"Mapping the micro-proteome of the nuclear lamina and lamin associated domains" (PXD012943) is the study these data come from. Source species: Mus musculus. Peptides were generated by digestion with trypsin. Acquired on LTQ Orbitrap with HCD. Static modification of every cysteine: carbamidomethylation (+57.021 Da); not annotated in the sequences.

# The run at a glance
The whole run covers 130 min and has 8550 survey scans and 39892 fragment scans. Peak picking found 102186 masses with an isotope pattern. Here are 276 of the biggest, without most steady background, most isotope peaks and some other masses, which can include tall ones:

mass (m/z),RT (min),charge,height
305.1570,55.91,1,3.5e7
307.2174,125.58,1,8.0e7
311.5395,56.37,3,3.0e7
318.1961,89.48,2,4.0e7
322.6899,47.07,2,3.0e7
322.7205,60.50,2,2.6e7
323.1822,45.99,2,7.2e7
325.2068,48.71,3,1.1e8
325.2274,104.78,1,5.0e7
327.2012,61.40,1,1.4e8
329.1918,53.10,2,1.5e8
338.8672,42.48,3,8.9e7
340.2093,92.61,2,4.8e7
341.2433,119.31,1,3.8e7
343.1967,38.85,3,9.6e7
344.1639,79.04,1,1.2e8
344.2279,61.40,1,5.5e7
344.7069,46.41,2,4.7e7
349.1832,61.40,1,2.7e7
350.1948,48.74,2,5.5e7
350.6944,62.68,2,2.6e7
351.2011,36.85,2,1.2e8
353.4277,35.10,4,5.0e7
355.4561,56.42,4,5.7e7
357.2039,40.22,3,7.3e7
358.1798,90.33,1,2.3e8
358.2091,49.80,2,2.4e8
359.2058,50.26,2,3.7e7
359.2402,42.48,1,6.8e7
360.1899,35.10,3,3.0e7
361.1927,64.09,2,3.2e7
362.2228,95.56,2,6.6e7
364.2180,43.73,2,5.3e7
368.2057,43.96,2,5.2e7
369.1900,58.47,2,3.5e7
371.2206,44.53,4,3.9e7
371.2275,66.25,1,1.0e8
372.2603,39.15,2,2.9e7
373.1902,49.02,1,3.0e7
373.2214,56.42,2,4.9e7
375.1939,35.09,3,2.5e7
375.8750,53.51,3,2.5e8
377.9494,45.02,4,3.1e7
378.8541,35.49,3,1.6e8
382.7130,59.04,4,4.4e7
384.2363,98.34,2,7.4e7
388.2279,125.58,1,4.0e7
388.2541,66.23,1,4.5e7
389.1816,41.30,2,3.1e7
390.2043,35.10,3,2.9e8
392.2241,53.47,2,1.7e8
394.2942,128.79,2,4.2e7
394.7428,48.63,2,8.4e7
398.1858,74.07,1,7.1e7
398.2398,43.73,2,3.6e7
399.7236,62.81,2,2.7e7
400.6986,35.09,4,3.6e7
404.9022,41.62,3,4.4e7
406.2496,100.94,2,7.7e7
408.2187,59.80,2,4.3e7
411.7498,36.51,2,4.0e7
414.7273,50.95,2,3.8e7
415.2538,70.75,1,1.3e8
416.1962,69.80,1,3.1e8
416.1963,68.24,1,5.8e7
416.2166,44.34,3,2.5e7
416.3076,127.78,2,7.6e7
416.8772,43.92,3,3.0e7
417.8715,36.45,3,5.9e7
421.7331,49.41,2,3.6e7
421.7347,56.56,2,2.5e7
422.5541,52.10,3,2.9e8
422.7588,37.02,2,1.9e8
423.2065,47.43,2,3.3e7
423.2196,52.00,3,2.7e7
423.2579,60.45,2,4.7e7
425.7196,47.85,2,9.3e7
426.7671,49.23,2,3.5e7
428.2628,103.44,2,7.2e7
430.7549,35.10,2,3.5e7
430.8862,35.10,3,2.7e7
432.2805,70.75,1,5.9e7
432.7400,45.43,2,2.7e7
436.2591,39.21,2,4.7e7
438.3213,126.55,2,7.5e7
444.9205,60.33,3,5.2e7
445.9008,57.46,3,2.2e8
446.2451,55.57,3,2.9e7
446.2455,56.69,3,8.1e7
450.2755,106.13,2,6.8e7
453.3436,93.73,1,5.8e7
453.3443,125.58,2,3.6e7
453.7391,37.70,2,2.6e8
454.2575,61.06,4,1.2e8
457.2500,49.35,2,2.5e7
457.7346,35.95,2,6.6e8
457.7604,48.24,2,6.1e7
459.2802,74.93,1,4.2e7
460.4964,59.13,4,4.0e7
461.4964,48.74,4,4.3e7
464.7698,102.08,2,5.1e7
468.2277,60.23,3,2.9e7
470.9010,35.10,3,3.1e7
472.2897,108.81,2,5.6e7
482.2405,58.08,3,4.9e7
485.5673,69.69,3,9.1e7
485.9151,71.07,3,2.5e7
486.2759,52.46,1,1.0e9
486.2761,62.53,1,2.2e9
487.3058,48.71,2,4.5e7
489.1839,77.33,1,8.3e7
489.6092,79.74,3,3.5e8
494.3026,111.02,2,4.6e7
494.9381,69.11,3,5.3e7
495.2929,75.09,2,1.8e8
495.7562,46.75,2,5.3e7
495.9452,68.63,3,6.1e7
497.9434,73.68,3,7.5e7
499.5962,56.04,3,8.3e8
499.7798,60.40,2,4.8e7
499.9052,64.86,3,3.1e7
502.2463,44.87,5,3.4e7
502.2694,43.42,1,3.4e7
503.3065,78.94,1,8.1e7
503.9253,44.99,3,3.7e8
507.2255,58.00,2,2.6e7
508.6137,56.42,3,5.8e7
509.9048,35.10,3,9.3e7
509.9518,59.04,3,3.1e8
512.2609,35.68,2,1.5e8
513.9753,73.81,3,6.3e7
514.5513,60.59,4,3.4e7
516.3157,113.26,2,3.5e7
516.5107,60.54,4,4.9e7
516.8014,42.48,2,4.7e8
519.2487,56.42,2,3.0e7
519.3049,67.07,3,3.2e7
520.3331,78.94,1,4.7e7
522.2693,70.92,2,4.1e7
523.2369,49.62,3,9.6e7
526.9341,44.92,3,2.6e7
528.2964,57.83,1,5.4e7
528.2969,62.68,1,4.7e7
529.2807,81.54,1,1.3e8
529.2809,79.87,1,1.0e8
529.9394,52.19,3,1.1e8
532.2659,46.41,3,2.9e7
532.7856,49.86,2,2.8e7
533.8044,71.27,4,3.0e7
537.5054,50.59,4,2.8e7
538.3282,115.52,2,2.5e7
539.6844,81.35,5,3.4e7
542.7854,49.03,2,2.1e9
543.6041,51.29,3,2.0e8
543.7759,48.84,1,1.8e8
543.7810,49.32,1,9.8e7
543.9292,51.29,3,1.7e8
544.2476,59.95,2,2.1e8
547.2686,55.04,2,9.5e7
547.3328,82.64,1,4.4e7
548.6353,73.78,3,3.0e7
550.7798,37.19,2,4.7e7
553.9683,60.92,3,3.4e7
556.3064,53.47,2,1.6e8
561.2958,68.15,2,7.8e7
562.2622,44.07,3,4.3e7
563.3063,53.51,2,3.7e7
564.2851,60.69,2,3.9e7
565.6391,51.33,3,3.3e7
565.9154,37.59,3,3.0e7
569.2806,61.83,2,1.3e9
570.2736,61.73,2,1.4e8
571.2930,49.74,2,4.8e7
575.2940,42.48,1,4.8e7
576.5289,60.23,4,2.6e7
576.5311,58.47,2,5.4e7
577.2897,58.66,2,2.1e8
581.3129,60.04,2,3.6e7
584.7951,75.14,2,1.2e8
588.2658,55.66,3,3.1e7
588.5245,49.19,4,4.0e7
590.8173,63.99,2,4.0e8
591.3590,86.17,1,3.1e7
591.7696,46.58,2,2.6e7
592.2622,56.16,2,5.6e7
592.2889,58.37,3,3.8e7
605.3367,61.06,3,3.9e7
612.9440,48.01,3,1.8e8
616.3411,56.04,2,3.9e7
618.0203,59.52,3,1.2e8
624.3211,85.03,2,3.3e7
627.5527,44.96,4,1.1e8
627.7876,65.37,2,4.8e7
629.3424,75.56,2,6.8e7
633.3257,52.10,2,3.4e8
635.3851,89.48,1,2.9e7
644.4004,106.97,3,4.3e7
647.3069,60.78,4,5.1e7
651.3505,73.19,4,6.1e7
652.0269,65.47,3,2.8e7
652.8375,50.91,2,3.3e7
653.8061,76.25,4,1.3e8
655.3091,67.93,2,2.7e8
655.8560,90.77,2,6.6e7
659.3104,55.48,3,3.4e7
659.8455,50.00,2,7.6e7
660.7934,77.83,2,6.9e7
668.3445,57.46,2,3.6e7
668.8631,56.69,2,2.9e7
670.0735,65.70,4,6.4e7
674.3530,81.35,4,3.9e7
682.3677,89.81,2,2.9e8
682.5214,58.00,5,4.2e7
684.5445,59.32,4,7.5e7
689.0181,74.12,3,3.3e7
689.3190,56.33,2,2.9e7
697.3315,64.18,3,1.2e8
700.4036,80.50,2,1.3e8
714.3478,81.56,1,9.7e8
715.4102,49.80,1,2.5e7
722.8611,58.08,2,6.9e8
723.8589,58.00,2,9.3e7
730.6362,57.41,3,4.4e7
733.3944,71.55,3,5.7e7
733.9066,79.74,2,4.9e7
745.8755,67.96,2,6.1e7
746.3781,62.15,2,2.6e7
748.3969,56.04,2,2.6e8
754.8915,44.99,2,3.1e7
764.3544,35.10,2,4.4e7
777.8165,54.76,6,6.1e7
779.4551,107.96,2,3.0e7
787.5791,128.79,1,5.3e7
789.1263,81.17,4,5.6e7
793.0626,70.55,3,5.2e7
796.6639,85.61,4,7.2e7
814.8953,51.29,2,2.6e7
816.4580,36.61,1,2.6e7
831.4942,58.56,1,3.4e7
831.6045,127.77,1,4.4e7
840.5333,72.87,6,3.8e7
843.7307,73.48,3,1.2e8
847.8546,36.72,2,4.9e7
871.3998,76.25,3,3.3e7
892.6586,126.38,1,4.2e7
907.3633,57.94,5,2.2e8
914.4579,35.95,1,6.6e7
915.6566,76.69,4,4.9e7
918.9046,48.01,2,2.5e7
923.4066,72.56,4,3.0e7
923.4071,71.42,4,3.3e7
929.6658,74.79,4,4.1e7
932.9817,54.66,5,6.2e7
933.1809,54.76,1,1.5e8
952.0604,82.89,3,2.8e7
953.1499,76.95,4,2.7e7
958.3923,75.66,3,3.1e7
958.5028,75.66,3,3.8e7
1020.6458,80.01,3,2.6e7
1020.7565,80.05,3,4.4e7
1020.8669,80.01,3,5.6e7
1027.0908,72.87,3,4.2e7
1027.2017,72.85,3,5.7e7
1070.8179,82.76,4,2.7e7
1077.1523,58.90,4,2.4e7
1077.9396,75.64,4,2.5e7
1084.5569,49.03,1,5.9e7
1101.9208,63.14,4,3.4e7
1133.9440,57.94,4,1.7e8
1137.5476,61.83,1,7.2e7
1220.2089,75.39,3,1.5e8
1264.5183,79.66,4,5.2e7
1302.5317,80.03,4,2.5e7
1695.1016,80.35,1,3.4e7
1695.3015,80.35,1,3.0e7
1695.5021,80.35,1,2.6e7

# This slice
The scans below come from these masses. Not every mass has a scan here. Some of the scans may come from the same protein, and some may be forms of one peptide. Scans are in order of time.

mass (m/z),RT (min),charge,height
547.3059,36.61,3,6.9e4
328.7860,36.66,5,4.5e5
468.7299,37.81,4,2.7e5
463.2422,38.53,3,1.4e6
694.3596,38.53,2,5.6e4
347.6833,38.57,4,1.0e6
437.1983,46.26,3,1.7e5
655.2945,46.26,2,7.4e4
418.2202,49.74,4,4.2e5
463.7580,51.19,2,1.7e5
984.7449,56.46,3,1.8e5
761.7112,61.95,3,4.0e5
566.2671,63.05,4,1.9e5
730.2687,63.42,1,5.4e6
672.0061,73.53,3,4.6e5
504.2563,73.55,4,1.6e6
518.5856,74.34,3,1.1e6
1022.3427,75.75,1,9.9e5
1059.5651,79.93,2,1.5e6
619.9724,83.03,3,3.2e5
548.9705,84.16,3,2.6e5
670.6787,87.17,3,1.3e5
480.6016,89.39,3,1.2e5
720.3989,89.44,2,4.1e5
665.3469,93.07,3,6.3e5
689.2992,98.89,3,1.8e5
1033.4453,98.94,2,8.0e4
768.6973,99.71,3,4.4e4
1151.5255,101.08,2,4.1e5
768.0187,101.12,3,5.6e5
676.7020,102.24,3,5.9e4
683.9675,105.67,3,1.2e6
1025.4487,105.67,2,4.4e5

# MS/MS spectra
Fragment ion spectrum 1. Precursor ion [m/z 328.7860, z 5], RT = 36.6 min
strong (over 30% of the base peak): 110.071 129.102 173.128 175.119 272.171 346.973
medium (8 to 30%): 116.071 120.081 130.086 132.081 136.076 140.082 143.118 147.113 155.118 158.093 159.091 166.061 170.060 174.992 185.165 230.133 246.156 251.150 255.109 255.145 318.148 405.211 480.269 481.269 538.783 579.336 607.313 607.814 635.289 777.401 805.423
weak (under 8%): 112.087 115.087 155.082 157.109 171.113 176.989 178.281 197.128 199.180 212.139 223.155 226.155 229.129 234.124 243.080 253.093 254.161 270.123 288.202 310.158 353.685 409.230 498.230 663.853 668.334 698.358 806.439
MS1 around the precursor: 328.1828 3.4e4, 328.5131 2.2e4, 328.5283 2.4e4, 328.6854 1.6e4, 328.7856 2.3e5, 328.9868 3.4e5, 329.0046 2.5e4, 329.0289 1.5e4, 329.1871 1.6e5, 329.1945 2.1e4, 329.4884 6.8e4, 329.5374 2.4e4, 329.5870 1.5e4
Matched peaks: {"immonium H": 110.071, "y1": 175.119, "y2": 272.171, "a2": 173.128, "int. VA-CO": 143.118, "y10+++": 405.211, "y9++": 538.783, "y2-NH3": 255.145, "y7": 805.423, "y8++": 481.269, "y1-NH3": 158.093, "int. LH": 251.150, "y10++ M+1": 607.814, "y10++": 607.313, "y4": 480.269, "y5": 579.336, "immonium R-NH3": 112.087, "int. VA": 171.113, "y3": 409.230, "int. LH-CO": 223.155, "y1-H2O": 157.109, "int. HD": 253.093, "int. DRPE": 498.230, "y2-H2O": 254.161, "y11++": 663.853}
Proposed peptide: TVILHDRPEVAHPR (0.99)

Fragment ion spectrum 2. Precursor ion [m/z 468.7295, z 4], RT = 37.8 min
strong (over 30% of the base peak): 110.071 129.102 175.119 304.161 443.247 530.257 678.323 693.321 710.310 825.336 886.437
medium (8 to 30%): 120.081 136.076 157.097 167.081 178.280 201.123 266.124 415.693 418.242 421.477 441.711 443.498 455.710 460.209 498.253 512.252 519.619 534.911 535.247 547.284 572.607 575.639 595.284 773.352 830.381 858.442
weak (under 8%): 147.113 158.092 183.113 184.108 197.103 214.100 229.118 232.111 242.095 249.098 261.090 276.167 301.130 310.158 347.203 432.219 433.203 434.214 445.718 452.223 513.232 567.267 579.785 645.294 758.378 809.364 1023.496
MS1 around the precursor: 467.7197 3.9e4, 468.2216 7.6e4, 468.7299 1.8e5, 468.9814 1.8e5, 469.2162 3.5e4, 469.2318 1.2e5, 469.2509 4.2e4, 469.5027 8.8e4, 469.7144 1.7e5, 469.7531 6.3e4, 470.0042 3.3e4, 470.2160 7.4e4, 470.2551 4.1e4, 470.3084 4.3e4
Matched peaks: {"y4": 530.257, "a2": 129.102, "immonium H": 110.071, "y1": 175.119, "y5": 693.321, "y2": 304.161, "immonium Y": 136.076, "int. QH": 266.124, "y6": 830.381, "y14+++ M+1": 535.247, "b2": 157.097, "y15+++": 572.607, "y6++": 415.693, "y14+++": 534.911, "y4-NH3": 513.232, "y3": 433.203, "int. HY": 301.130, "y1-NH3": 158.092}
Proposed peptide: GVIADRGSGTQHYPEER (0.99)

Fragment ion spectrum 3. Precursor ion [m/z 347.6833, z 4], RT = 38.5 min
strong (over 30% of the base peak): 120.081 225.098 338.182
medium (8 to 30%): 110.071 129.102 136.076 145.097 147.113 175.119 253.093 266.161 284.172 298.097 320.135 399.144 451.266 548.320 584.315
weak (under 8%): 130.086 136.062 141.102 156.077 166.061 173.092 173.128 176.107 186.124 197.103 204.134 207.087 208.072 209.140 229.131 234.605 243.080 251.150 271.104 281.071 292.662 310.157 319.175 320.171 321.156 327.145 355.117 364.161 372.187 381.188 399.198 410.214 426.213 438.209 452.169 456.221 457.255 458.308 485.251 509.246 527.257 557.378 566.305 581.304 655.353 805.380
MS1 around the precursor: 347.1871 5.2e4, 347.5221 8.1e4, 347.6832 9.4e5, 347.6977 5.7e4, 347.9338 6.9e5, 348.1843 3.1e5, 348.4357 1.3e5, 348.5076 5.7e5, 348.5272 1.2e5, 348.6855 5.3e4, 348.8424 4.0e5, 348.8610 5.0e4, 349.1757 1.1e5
Matched peaks: {"immonium F": 120.081, "b3": 338.182, "b2": 225.098, "y1-H2O": 129.102, "immonium H": 110.071, "int. TA-CO": 145.097, "y2": 284.172, "int. DH": 253.093, "y1": 147.113, "y5": 584.315, "y2-H2O": 266.161, "y1-NH3": 130.086, "b4": 485.251, "b3-H2O": 320.171, "int. GK": 186.124, "y5-H2O": 566.305, "int. GKDH": 438.209, "a2": 197.103, "y3-H2O": 381.188, "y3": 399.198, "int. HL": 251.150, "a4": 457.255, "b2-H2O": 207.087, "int. AGKD": 372.187, "int. TA": 173.092, "y6": 655.353, "y6-H2O++": 319.175, "y5++": 292.662}
Proposed peptide: SHLFFTAGKDHK (0.99)

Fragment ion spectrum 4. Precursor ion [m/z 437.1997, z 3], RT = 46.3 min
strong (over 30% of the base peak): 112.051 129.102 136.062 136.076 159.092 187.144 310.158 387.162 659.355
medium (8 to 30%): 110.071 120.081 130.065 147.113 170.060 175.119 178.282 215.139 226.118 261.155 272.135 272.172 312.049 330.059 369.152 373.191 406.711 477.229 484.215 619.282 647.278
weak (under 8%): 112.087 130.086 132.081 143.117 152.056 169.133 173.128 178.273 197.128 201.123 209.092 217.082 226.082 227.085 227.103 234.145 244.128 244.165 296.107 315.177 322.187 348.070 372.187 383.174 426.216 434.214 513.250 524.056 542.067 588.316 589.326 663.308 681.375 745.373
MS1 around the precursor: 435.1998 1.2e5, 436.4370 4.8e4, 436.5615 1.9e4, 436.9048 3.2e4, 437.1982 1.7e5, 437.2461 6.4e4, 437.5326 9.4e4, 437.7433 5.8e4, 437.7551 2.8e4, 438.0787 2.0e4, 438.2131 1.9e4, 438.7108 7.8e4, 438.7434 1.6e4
Matched peaks: {"immonium Y": 136.076, "b3": 387.162, "y1-H2O": 129.102, "immonium W": 159.092, "b4": 484.215, "y4": 477.229, "a5": 619.282, "y1": 147.113, "y2": 261.155, "b5": 647.278, "b2": 272.135, "b3-H2O": 369.152, "y1-NH3": 130.086, "y5": 663.308, "y2-NH3": 244.128, "y3-H2O": 372.187, "immonium R-NH3": 112.087}
Proposed peptide: RDDPYWSENK (0.99)

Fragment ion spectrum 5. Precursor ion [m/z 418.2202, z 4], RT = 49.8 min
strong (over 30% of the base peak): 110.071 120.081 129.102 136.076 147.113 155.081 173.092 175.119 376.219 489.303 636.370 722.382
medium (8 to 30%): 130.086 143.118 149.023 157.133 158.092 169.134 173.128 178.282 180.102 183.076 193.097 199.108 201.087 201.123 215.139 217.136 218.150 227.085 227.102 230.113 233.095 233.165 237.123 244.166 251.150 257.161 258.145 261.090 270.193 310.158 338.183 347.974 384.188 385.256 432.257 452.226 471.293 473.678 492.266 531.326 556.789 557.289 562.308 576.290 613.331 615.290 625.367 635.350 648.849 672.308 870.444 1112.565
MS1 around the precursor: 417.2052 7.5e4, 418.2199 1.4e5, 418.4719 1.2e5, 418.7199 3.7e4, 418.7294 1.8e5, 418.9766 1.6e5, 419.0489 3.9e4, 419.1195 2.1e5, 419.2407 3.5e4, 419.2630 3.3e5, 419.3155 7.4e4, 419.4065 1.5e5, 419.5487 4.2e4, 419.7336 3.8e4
Matched peaks: {"y1-H2O": 129.102, "immonium H": 110.071, "y1": 147.113, "y1-NH3": 130.086, "a2": 217.136, "y9": 1112.565, "precursor+++": 557.289, "y2": 218.150, "y9++": 556.789, "y2-NH3": 201.123, "y7": 870.444, "y11++": 648.849, "y10++": 613.331, "y8++": 492.266}
Proposed peptide: IMEAIELHREETAK (0.90)

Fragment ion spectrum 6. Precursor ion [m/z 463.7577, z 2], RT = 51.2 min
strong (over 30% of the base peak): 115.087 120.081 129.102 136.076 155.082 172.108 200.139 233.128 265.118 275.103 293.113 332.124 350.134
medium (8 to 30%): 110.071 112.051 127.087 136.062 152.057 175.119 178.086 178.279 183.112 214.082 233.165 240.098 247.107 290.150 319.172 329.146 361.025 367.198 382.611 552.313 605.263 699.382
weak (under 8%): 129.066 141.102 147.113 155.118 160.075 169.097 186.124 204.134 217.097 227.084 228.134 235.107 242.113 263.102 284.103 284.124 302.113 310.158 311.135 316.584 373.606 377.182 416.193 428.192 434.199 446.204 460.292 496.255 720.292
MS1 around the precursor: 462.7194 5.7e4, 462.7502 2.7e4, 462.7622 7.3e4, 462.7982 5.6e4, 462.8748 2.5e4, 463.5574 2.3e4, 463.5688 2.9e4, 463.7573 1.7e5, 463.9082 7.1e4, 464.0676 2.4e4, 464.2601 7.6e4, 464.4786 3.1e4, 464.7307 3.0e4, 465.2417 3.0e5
Matched peaks: {"immonium F": 120.081, "immonium Y": 136.076, "a2": 200.139, "y1-H2O": 129.102, "y6": 699.382, "y3": 367.198, "y5": 552.313, "y1": 147.113, "b2": 228.134, "y2-H2O": 186.124, "y2": 204.134}
Proposed peptide: NLFGKYGK (0.80)

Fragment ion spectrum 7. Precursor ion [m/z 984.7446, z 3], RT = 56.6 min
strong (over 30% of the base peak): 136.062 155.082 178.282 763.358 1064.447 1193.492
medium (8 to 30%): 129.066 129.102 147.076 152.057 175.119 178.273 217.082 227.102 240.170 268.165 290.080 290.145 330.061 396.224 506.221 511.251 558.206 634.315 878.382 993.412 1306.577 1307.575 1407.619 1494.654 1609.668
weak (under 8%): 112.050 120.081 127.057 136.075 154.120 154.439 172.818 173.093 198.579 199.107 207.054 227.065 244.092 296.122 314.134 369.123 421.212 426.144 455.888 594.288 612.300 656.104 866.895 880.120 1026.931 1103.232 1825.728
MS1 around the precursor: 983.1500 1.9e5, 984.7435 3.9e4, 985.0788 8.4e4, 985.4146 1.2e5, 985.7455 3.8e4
Matched peaks: {"y9": 1064.447, "y10": 1193.492, "y6": 763.358, "y7": 878.382, "y13": 1494.654, "int. PGIQ": 396.224, "int. PESED": 558.206, "y1": 175.119, "y8": 993.412, "y5": 634.315, "int. PGI": 268.165, "b2": 290.080, "y11 M+1": 1307.575, "y11": 1306.577, "y2": 290.145, "y14": 1609.668, "y4": 506.221, "y12": 1407.619, "int. PGIQD": 511.251, "b4-H2O": 426.144, "int. PGIQDT": 612.300, "b3-H2O": 369.123, "int. DTP-H2O": 296.122, "int. DTP": 314.134}
Proposed peptide: ECPGIQDTPESEDSTLEADDEKSEDR (0.99)

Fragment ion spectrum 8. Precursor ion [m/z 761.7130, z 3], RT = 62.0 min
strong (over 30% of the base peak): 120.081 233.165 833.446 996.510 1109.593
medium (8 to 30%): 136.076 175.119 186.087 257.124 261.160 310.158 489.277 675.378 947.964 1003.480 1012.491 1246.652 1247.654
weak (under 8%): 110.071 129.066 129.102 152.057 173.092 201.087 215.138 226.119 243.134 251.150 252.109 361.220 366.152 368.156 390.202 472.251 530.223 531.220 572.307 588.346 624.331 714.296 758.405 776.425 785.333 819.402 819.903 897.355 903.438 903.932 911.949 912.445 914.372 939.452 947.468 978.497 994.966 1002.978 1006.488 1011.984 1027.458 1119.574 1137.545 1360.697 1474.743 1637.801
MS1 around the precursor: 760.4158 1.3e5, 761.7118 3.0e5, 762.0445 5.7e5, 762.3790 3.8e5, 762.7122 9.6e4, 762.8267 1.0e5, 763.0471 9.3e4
Matched peaks: {"a2": 233.165, "y9": 996.510, "immonium F": 120.081, "y8": 833.446, "y10": 1109.593, "b2": 261.160, "immonium Y": 136.076, "y11 M+1": 1247.654, "y1": 175.119, "y11": 1246.652, "y18++ M+1": 1012.491, "y4": 489.277, "y6": 675.378, "y17++ M+1": 947.964, "int. GQ": 186.087, "int. AGQ": 257.124, "y18-NH3++": 1003.480, "y13": 1474.743, "b3": 390.202, "y18++": 1011.984, "y16++ M+1": 912.445, "y7": 776.425, "immonium H": 110.071, "y16-NH3++ M+1": 903.932, "y12": 1360.697, "int. EA-CO": 173.092, "y14++ M+1": 819.903, "y16++": 911.949, "y3": 361.220, "int. IE": 243.134, "int. IE-CO": 215.138, "int. EA": 201.087, "y16-NH3++": 903.438, "y17++": 947.468, "y14++": 819.402, "y14": 1637.801, "int. NNH": 366.152, "int. HL": 251.150, "int. NH": 252.109, "y5": 588.346, "y9-H2O": 978.497, "int. AG": 129.066, "y18-H2O++": 1002.978, "y4-NH3": 472.251}
Proposed peptide: FIEAGQYNNHLYGTSVQSVR (0.99)

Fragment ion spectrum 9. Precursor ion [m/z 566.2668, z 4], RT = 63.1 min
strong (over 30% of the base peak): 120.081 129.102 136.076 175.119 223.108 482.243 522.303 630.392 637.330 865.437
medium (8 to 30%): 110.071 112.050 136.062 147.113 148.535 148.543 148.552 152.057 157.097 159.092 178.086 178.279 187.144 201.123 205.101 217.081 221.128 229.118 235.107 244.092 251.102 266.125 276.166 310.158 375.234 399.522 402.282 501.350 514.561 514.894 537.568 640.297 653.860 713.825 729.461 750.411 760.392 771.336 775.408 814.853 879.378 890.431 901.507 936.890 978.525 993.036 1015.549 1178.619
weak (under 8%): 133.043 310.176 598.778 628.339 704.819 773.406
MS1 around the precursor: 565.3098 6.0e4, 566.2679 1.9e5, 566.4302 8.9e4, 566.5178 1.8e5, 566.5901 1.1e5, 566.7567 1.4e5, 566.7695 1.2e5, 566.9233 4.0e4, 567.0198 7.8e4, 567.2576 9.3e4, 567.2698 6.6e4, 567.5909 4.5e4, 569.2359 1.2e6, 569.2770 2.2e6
Matched peaks: {"a2": 223.108, "immonium Y": 136.076, "y1": 175.119, "y5": 630.392, "y4": 501.350, "y10": 1178.619, "y15++": 890.431, "y6": 729.461, "immonium W": 159.092, "b2": 251.102, "y3": 402.282, "y8": 901.507, "y9": 1015.549, "y13++": 775.408, "y11++": 653.860}
Proposed peptide: SYTMDDGWKYNGDVEVVKR (0.99)

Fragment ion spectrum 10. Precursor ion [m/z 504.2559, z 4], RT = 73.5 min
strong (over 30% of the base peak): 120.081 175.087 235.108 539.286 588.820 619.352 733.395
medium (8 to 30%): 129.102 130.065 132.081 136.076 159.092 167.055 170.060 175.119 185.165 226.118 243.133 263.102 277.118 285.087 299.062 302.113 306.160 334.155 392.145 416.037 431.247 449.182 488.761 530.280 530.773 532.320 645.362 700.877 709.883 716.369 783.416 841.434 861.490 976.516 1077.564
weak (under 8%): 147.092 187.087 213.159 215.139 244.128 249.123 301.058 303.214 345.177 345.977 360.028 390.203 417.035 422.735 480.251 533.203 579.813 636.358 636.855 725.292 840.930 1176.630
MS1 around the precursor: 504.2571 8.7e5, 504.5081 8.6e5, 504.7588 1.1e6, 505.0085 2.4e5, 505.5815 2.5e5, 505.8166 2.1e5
Matched peaks: {"immonium F": 120.081, "y9++": 539.286, "int. DF-CO": 235.108, "y6": 733.395, "y10++": 588.820, "y5": 619.352, "y11++": 645.362, "immonium W": 159.092, "y9": 1077.564, "a2": 306.160, "int. DFE": 392.145, "y7++": 431.247, "b3": 449.182, "int. DF": 263.102, "y12++": 709.883, "y7": 861.490, "y1": 175.119, "y8": 976.516, "y8++": 488.761, "int. FE": 277.118, "b2": 334.155, "y12-H2O++": 700.877, "int. WD": 302.113, "y9-NH3++": 530.773, "y4": 532.320, "y6-NH3": 716.369, "y13++": 783.416, "y9-H2O++": 530.280, "y14++ M+1": 841.434, "int. EL": 243.133, "int. LV-CO": 185.165, "b5": 725.292, "y7-NH3++": 422.735, "y10-H2O++": 579.813, "y14++": 840.930, "int. EL-CO": 215.139, "int. FE-CO": 249.123, "y10": 1176.630, "y8-NH3++": 480.251, "int. FEL": 390.203, "y2": 303.214, "y11-NH3++": 636.855, "int. DK": 244.128, "int. LV": 213.159, "y11-H2O++": 636.358, "int. TDK": 345.177}
Proposed peptide: FWDFELVTDKNSTQKR (0.99)

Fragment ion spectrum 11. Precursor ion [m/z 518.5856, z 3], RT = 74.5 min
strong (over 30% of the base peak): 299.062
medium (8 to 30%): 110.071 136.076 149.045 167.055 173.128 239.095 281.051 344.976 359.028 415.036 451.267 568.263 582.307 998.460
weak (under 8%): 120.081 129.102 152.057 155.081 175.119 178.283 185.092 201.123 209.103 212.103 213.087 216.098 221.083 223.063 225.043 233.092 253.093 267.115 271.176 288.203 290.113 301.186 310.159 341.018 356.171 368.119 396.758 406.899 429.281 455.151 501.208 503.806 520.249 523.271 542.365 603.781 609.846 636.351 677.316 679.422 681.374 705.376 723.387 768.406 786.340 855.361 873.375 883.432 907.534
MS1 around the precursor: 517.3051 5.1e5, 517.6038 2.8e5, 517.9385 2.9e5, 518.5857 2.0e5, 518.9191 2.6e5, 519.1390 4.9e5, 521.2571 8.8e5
Matched peaks: {"a2": 173.128, "y4": 582.307, "immonium Y": 136.076, "y8": 998.460, "y3": 451.267, "immonium H": 110.071, "y9++": 568.263, "y1": 175.119, "immonium F": 120.081, "y7": 883.432, "b2": 201.123, "y6": 768.406, "b8": 873.375, "b8-H2O": 855.361, "y11++": 677.316, "y2": 288.203, "int. HDD": 368.119, "y2-NH3": 271.176, "b7": 786.340, "y10++": 603.781, "y5": 681.374, "int. FAH": 356.171, "int. HDDS": 455.151}
Proposed peptide: SLFAHDDSVMYLR (0.99)

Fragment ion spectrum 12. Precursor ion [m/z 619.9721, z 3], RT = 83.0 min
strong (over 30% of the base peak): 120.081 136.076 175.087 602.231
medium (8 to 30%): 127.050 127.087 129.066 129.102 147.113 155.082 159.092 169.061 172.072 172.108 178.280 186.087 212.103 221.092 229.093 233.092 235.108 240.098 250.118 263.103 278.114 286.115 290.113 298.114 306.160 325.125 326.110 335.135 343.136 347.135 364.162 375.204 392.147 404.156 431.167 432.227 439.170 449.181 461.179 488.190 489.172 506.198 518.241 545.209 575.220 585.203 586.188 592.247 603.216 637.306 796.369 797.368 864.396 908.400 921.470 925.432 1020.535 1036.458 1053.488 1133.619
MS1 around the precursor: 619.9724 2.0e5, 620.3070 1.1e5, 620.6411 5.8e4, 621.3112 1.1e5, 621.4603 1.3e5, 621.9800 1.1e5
Against scan 10, this peptide measures about 156.10 Da lighter. Shared peaks include scan 10's b3. Moved by the same mass: scan 10's y2 to 147.113 (y1 here), y9 to 921.470 (y8 here), y10 to 1020.535 (y9 here).
Matched peaks: {"immonium F": 120.081, "y8": 921.470, "a2": 306.160, "y9": 1020.535, "y1-H2O": 129.102, "b3": 449.181, "y1": 147.113, "immonium W": 159.092, "y10": 1133.619}
Proposed peptide: FWDFELVTDKNSTQK (0.90)

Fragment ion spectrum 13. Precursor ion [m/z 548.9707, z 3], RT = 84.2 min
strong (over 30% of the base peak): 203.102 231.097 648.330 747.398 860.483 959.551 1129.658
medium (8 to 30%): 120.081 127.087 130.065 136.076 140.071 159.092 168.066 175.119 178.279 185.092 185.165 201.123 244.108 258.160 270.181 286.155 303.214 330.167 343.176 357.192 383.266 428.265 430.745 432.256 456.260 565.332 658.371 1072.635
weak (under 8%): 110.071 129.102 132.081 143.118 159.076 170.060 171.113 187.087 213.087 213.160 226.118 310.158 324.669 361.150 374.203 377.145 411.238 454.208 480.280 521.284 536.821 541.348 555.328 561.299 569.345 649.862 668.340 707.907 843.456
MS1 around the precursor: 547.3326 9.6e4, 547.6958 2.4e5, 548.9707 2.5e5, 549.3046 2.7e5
Matched peaks: {"b2": 231.097, "y7": 860.483, "a2": 203.102, "y6": 747.398, "y5": 648.330, "y8": 959.551, "y10": 1129.658, "immonium W": 159.092, "int. VWG": 343.176, "int. WGL": 357.192, "int. WG": 244.108, "y2": 303.214, "int. GLV": 270.181, "y1": 175.119, "int. LV-CO": 185.165, "int. VWGL": 456.260, "int. VW-CO": 258.160, "y11++": 658.371, "b3": 330.167, "y10++": 565.332, "int. VW": 286.155, "y7++": 430.745, "y9": 1072.635, "int. GLVL": 383.266, "y3": 432.256, "y4": 561.299, "int. LV": 213.160, "y8++": 480.280, "int. GL": 171.113, "y9++": 536.821, "b2-H2O": 213.087, "y11-NH3++": 649.862, "y5++": 324.669, "y6++": 374.203, "int. GL-CO": 143.118, "b6-H2O": 668.340, "y7-NH3": 843.456, "y12++": 707.907}
Proposed peptide: TEVWGLVLVSEEKR (0.99)

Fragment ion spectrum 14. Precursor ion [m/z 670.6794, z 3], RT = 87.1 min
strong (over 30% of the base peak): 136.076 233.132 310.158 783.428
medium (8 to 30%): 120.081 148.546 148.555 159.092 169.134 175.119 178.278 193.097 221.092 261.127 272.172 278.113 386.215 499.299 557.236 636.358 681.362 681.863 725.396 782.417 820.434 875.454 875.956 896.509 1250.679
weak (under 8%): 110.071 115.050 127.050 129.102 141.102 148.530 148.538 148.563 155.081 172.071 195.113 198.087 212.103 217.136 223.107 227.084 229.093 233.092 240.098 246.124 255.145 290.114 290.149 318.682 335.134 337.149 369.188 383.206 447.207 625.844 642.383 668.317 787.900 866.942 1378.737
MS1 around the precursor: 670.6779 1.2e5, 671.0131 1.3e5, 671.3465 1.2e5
Matched peaks: {"a2": 233.132, "y6": 783.428, "y5": 636.358, "immonium W": 159.092, "y7": 896.509, "y4": 499.299, "y3": 386.215, "immonium F": 120.081, "y2": 272.172, "y12++ M+1": 875.956, "b2": 261.127, "y11++": 782.417, "y10++": 725.396, "y12++": 875.454, "y8": 1250.679, "y1": 175.119, "y9-NH3++ M+1": 681.863, "y9-NH3++": 681.362, "y12-NH3++": 866.942, "int. NAQK(+226.08)": 668.317, "int. NP": 212.103, "y2-NH3": 255.145, "y5++": 318.682, "immonium H": 110.071, "b3-CH4SO": 383.206, "y9": 1378.737, "y8++": 625.844, "b3": 447.207, "y3-NH3": 369.188}
Proposed peptide: M(+15.99)IWNAQK(+226.08)IFHINPR (0.90)

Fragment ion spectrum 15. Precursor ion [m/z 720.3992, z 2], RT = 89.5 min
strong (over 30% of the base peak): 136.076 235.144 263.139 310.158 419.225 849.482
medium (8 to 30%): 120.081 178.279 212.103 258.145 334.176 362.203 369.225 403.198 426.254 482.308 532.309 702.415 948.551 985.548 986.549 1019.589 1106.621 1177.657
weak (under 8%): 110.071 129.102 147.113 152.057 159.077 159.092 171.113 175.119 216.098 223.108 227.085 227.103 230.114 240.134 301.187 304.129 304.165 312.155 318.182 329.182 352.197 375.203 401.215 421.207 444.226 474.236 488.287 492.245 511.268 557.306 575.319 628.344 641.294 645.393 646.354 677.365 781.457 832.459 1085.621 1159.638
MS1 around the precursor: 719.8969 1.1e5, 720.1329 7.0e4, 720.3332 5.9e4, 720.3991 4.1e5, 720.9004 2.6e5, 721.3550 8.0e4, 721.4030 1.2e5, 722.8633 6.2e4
Matched peaks: {"a2": 235.144, "immonium Y": 136.076, "b2": 263.139, "y4": 419.225, "y8": 849.482, "y12": 1177.657, "y7": 702.415, "y5": 532.309, "y9": 948.551, "y11": 1106.621, "b4-H2O": 403.198, "int. ASA-H2O": 212.103, "y3": 362.203, "b3": 334.176, "y10": 1019.589, "y2-NH3": 258.145, "immonium F": 120.081, "y6": 645.393, "y1-H2O": 129.102, "y1": 147.113, "int. VASA": 329.182, "y4-H2O": 401.215, "int. ASA": 230.114, "b5-H2O": 474.236, "int. VA": 171.113, "int. AVF": 318.182, "int. VFG": 304.165, "int. AS": 159.077, "y12-H2O": 1159.638, "int. AVFG": 375.203, "int. SQ": 216.098, "b4": 421.207, "y8-NH3": 832.459, "b5": 492.245}
Proposed peptide: YVASAVFGLIGSQK (0.99)

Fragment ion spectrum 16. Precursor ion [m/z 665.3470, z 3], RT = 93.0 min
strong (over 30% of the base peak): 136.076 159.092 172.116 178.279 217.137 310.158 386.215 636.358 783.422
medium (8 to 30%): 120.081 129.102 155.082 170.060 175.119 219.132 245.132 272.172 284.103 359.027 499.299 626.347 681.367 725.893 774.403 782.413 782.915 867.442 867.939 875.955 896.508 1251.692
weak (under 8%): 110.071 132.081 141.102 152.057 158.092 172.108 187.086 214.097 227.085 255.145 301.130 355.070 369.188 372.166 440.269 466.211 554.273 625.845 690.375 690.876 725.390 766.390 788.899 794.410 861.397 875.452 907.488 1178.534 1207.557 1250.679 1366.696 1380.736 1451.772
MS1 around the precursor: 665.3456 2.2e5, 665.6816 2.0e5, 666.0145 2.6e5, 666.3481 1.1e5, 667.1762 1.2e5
Compared with scan 14, this peptide measures about 16.00 Da lighter. Recurring here: scan 14's y5, y6, y7, y8, y8++, y10++, y11++ and y12++. Shifted by that mass: that scan's b2 to 245.132.
Matched peaks: {"a2": 217.137, "y6": 783.422, "immonium W": 159.092, "y5": 636.358, "y3": 386.215, "y7": 896.508, "y2": 272.172, "y4": 499.299, "immonium F": 120.081, "y9-NH3++": 681.367, "b2": 245.132, "y11++": 782.413, "y1": 175.119, "int. WN": 301.130, "y2-NH3": 255.145, "y8": 1250.679, "y10++": 725.390, "y12++": 875.452, "int. WNA": 372.166, "int. AQK(+226.08)": 554.273, "y3-NH3": 369.188, "immonium H": 110.071, "y8++": 625.845, "y1-NH3": 158.092}
Proposed peptide: MIWNAQK(+226.08)IFHINPR (0.90)

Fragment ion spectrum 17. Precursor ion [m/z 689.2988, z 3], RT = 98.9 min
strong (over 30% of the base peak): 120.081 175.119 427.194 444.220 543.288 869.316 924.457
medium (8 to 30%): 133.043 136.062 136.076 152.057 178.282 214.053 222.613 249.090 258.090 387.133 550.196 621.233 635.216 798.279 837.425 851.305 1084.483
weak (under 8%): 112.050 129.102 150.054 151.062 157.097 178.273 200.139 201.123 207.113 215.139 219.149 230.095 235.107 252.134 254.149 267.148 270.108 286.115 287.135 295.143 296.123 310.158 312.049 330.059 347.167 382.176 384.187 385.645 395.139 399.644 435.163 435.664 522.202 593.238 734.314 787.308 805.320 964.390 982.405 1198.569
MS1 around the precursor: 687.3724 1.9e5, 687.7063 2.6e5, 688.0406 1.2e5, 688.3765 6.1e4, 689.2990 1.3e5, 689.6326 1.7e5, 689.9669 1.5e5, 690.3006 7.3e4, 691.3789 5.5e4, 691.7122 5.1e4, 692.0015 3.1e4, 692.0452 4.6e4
Matched peaks: {"y4": 444.220, "immonium F": 120.081, "y8": 924.457, "y1": 175.119, "y5": 543.288, "y4-NH3": 427.194, "b7": 869.316, "immonium Y": 136.076, "int. PCE": 387.133, "y7": 837.425, "immonium C(cam)": 133.043, "y9": 1084.483, "int. PCEY": 550.196, "int. PCEYA": 621.233, "b6": 798.279, "int. PC": 258.090, "b7-H2O": 851.305, "b5": 635.216, "b2": 249.090, "y4++": 222.613, "int. YA-CO": 207.113, "int. PCEYAL": 734.314, "int. YA": 235.107, "int. PGD": 270.108, "int. FF-CO": 267.148, "b8-H2O": 964.390, "b8": 982.405, "int. SFF": 382.176, "int. PC-CO": 230.095, "int. CSF": 395.139, "y3": 347.167, "b7-CH4SO": 805.320, "int. FF": 295.143, "int. VPG": 254.149}
Proposed peptide: TM(+15.99)PCEYALCSFFVPGDR (0.99)

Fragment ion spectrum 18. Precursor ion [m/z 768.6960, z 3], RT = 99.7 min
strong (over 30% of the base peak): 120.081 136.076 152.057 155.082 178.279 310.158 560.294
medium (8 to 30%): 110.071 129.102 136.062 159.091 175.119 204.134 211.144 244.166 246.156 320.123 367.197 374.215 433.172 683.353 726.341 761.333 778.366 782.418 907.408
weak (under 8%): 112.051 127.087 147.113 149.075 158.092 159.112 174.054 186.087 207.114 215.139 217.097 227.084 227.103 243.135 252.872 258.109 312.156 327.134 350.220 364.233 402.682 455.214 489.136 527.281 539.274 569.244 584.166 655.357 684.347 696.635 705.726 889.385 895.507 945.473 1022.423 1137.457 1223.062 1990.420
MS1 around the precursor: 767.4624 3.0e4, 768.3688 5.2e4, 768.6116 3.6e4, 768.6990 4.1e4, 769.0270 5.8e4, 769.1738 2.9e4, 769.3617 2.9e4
Matched peaks: {"immonium F": 120.081, "y4": 560.294, "b6": 683.353, "y1": 175.119, "y6": 907.408, "y3": 374.215, "immonium H": 110.071, "immonium W": 159.091, "y5-NH3": 761.333, "b7": 782.418, "y2": 246.156, "b3": 320.123, "y5": 778.366, "y8": 1137.457, "int. LHV": 350.220, "y7": 1022.423, "b8": 895.507, "a6": 655.357, "int. ILH": 364.233, "y1-NH3": 158.092, "y6-H2O": 889.385}
Proposed peptide: FGDILHVINASDDEW(+31.99)WQAR (0.90)

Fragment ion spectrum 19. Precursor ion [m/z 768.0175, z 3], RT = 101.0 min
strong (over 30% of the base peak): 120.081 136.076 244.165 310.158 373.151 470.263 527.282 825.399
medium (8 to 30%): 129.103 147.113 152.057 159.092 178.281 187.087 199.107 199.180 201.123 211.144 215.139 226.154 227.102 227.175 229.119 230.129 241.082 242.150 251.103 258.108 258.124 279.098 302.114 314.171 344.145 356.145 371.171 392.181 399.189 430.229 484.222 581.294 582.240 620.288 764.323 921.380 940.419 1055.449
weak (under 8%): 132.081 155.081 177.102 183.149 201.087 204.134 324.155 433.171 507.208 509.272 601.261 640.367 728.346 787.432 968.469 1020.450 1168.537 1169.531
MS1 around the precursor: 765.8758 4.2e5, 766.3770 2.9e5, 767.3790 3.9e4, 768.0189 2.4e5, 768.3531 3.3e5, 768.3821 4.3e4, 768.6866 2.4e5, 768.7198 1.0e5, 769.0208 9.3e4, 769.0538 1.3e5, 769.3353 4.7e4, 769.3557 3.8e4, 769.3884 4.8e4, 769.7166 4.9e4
Matched peaks: {"y2": 244.165, "y4": 470.263, "y7": 825.399, "immonium Y": 136.076, "b3": 373.151, "int. PEE": 356.145, "int. DID": 344.145, "a2": 230.129, "b2": 258.124, "y9": 1055.449, "int. PEEPE": 582.240, "y8": 940.419, "y5-H2O": 581.294, "y1-H2O": 129.103, "y2-H2O": 226.154, "b6": 764.323, "y1": 147.113, "int. IDY": 392.181, "immonium W": 159.092, "y6": 728.346, "int. DIDY": 507.208, "y10 M+1": 1169.531, "y10": 1168.537, "b5": 601.261, "int. PEP": 324.155}
Proposed peptide: AWDIDYLQEIDDPEEPEPK (0.99)

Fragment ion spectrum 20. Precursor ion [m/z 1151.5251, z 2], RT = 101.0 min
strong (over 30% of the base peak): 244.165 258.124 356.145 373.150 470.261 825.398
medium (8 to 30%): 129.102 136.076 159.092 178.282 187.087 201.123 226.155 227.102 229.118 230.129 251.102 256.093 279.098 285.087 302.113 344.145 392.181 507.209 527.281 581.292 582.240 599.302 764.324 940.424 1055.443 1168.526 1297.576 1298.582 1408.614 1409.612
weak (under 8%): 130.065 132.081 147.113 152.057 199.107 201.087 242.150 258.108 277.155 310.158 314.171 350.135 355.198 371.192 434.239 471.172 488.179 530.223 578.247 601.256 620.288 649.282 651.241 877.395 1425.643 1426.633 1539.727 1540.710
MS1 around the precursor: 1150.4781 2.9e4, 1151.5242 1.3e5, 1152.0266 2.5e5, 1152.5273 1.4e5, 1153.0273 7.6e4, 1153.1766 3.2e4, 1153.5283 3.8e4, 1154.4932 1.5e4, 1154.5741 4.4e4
Same neutral mass as scan 19, at another charge and at about the same time. Shared peaks include scan 19's b6, y1, y2, y4, y7, y8, y9 and y10.
Matched peaks: {"y2": 244.165, "y7": 825.398, "y4": 470.261, "b3": 373.150, "b2": 258.124, "int. PEE": 356.145, "int. DID": 344.145, "int. WD": 302.113, "a2": 230.129, "int. PE": 227.102, "int. DY": 279.098, "immonium Y": 136.076, "immonium W": 159.092, "int. PEEPE": 582.240, "y5": 599.302, "int. IDY": 392.181, "y8": 940.424, "y5-H2O": 581.292, "y2-H2O": 226.155, "int. DI": 229.118, "int. DY-CO": 251.102, "y1-H2O": 129.102, "int. DI-CO": 201.123, "y9": 1055.443, "y11 M+1": 1298.582, "y11": 1297.576, "y12-NH3 M+1": 1409.612, "int. DIDY": 507.209, "b6": 764.324, "y12-NH3": 1408.614, "y10": 1168.526, "int. QE": 258.108, "b5": 601.256, "int. LQE": 371.192, "int. DPEE": 471.172, "y3-H2O": 355.198, "int. LQ": 242.150, "int. YL": 277.155, "int. WDID": 530.223, "y1": 147.113, "int. PE-CO": 199.107, "y12": 1425.643}
Proposed peptide: AWDIDYLQEIDDPEEPEPK (0.99)

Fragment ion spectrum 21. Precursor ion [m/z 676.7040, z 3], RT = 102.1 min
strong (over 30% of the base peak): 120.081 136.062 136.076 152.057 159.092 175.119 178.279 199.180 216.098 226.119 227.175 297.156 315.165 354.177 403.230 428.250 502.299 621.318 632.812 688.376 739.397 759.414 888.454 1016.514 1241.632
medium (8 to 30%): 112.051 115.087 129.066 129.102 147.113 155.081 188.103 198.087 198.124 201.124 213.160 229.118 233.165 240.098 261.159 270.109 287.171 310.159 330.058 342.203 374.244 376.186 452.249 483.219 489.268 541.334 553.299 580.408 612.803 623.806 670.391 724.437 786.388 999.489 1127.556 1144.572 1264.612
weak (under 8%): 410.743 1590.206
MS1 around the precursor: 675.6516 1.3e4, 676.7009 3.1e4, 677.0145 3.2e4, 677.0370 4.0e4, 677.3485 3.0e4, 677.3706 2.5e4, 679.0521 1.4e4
Matched peaks: {"y10": 1241.632, "y8": 1016.514, "immonium F": 120.081, "int. PQ": 226.119, "y6": 759.414, "y7": 888.454, "y5": 688.376, "b2": 216.098, "int. IL": 227.175, "b3": 315.165, "y3": 403.230, "y10++": 621.318, "y1": 175.119, "int. PQQ": 354.177, "b4": 428.250, "b3-H2O": 297.156, "int. IL-CO": 199.180, "y4": 502.299, "immonium W": 159.092, "int. ILF": 374.244, "int. TV": 201.124, "y10-NH3++": 612.803, "y9": 1144.572, "b2-H2O": 198.087, "y9-NH3": 1127.556, "a2": 188.103, "int. LF": 261.159, "a3": 287.171, "int. PQQE": 483.219, "y8-NH3": 999.489, "b6-H2O": 670.391, "int. LF-CO": 233.165, "b5": 541.334, "int. PQ-CO": 198.124, "int. VE": 229.118, "int. VI": 213.160}
Proposed peptide: NTVILFVPQQEAWVVER (0.99)

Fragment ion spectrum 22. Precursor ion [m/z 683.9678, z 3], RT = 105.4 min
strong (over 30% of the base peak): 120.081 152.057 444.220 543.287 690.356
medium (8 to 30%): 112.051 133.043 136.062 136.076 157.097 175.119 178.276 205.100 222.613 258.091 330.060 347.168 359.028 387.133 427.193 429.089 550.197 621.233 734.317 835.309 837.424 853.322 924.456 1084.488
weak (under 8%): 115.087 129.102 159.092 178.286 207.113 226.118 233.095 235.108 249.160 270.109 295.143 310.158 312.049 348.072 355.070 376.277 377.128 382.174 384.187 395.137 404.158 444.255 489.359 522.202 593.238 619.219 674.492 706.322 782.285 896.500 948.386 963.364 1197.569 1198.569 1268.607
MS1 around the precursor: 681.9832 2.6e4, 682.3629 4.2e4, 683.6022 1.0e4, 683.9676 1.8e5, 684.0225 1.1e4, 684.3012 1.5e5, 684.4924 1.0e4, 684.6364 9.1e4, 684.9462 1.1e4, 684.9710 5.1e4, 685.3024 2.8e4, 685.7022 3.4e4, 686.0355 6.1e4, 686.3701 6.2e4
Compared with scan 17, this peptide measures about 15.99 Da lighter. Shared peaks include scan 17's y1, y3, y4, y4++, y5, y7, y8 and y9. Shifted by that mass: that scan's b2 to 233.095, b5 to 619.219, b6 to 782.285, b7 to 853.322.
Matched peaks: {"y4": 444.220, "immonium F": 120.081, "y6": 690.356, "y5": 543.287, "y8": 924.456, "int. PCE": 387.133, "int. PCEYA": 621.233, "a2": 205.100, "y7": 837.424, "y1": 175.119, "y4-NH3": 427.193, "int. PCEY": 550.197, "immonium C(cam)": 133.043, "immonium Y": 136.076, "y9": 1084.488, "int. PC": 258.091, "y4++": 222.613, "int. PCEYAL": 734.317, "b7": 853.322, "b7-H2O": 835.309, "y3": 347.168, "b2": 233.095, "int. YA": 235.108, "y11": 1268.607, "int. YA-CO": 207.113, "y10 M+1": 1198.569, "y10": 1197.569, "b6": 782.285, "b5": 619.219, "int. SFF": 382.174, "int. CSF": 395.137, "b8-H2O": 948.386, "int. FF": 295.143, "int. CSF-H2O": 377.128, "int. PGD": 270.109}
Proposed peptide: TMPCEYALCSFFVPGDR (0.99)

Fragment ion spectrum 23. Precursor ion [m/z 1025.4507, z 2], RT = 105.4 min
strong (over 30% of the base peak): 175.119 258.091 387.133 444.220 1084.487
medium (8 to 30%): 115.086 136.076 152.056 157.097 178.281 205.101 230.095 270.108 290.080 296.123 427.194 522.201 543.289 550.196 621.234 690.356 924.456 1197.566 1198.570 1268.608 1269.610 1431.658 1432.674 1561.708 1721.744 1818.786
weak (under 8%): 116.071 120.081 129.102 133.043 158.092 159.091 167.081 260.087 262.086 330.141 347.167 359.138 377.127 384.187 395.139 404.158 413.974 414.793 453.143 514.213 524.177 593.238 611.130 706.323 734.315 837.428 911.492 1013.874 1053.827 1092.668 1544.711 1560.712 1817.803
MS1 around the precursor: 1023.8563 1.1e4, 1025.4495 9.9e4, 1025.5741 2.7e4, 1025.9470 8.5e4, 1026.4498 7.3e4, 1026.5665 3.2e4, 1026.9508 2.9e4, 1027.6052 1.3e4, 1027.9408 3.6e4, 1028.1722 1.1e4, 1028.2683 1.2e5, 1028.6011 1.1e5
Same neutral mass as scan 22, in a different charge state and at about the same time. Shared peaks include that scan's y4, y5, y6, y7, y8, y9, y10 and y11.
Matched peaks: {"y4": 444.220, "int. PCE": 387.133, "int. PC": 258.091, "y9": 1084.487, "y1": 175.119, "y10 M+1": 1198.570, "y11 M+1": 1269.610, "y11": 1268.608, "y4-NH3": 427.194, "y10": 1197.566, "int. PC-CO": 230.095, "int. PCEY": 550.196, "y8": 924.456, "immonium Y": 136.076, "a2": 205.101, "y5": 543.289, "y6": 690.356, "int. CE": 290.080, "int. PCEYA": 621.234, "int. PGD": 270.108, "y13": 1560.712, "y7": 837.428, "int. CEY": 453.143, "immonium C(cam)": 133.043, "int. CSF": 395.139, "y15": 1817.803, "int. PCEYAL": 734.315, "int. CEYA": 524.177, "y3": 347.167, "immonium F": 120.081, "y3-NH3": 330.141, "int. CSF-H2O": 377.127, "y1-NH3": 158.092, "int. CE-CO": 262.086}
Proposed peptide: TMPCEYALCSFFVPGDR (0.99)

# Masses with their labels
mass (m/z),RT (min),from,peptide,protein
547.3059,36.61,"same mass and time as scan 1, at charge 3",TVILHDRPEVAHPR,Sltm
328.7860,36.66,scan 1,TVILHDRPEVAHPR,Sltm
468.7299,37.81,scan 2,GVIADRGSGTQHYPEER,Sltm
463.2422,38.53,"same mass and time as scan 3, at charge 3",SHLFFTAGKDHK,Wdr3
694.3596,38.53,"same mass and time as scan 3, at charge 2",SHLFFTAGKDHK,Wdr3
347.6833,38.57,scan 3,SHLFFTAGKDHK,Wdr3
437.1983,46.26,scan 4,RDDPYWSENK,Sltm
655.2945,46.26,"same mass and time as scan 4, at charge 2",RDDPYWSENK,Sltm
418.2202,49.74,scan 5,IMEAIELHREETAK,Wdr3
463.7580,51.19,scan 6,NLFGKYGK (uncertain),"Sltm, if the peptide is right"
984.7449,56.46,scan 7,ECPGIQDTPESEDSTLEADDEKSEDR,Wdr3
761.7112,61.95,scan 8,FIEAGQYNNHLYGTSVQSVR,Dlg1
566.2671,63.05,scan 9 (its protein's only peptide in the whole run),SYTMDDGWKYNGDVEVVKR,Lmo7 (rests on one peptide)
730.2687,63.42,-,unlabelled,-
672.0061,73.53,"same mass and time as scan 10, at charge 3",FWDFELVTDKNSTQKR,Wdr3
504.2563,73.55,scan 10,FWDFELVTDKNSTQKR,Wdr3
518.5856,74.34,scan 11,SLFAHDDSVMYLR,Wdr3
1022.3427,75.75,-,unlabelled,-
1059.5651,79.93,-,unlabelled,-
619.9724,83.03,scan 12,FWDFELVTDKNSTQK,Wdr3
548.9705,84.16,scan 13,TEVWGLVLVSEEKR,Wdr3
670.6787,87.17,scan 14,M(+15.99)IWNAQK(+226.08)IFHINPR,Polr2a
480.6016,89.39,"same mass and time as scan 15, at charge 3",YVASAVFGLIGSQK,Wdr3
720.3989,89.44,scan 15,YVASAVFGLIGSQK,Wdr3
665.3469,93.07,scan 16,MIWNAQK(+226.08)IFHINPR,Polr2a
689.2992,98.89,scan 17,TM(+15.99)PCEYALCSFFVPGDR,Wdr3
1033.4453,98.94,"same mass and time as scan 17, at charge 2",TM(+15.99)PCEYALCSFFVPGDR,Wdr3
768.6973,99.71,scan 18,FGDILHVINASDDEW(+31.99)WQAR,Dlg1
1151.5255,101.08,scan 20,AWDIDYLQEIDDPEEPEPK,Wdr3
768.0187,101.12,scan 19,AWDIDYLQEIDDPEEPEPK,Wdr3
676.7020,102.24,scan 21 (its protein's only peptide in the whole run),NTVILFVPQQEAWVVER,Stoml2 (rests on one peptide)
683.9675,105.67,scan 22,TMPCEYALCSFFVPGDR,Wdr3
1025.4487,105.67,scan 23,TMPCEYALCSFFVPGDR,Wdr3

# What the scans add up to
- Scans 1, 2 and 4: 3 peptides of SAFB-like transcription modulator (Sltm, Q8CH25). These scans cover residues 735-744, 852-865 and 932-948 of its 1031 residues. Scan 6 may belong here too.
- Scans 3, 5, 7, 10, 11, 12, 13, 15, 17, 19, 20, 22 and 23: 10 peptides of WD repeat-containing protein 3 (Wdr3, Q8BHB4). These scans cover residues 10-23, 192-205, 217-235, 239-264, 450-466, 521-536, 627-639, 644-655 and 759-772 of its 942 residues.
- Scans 8 and 18: 2 peptides of Disks large homolog 1 (Dlg1, Q811D0). These scans cover residues 609-627 and 779-798 of its 905 residues.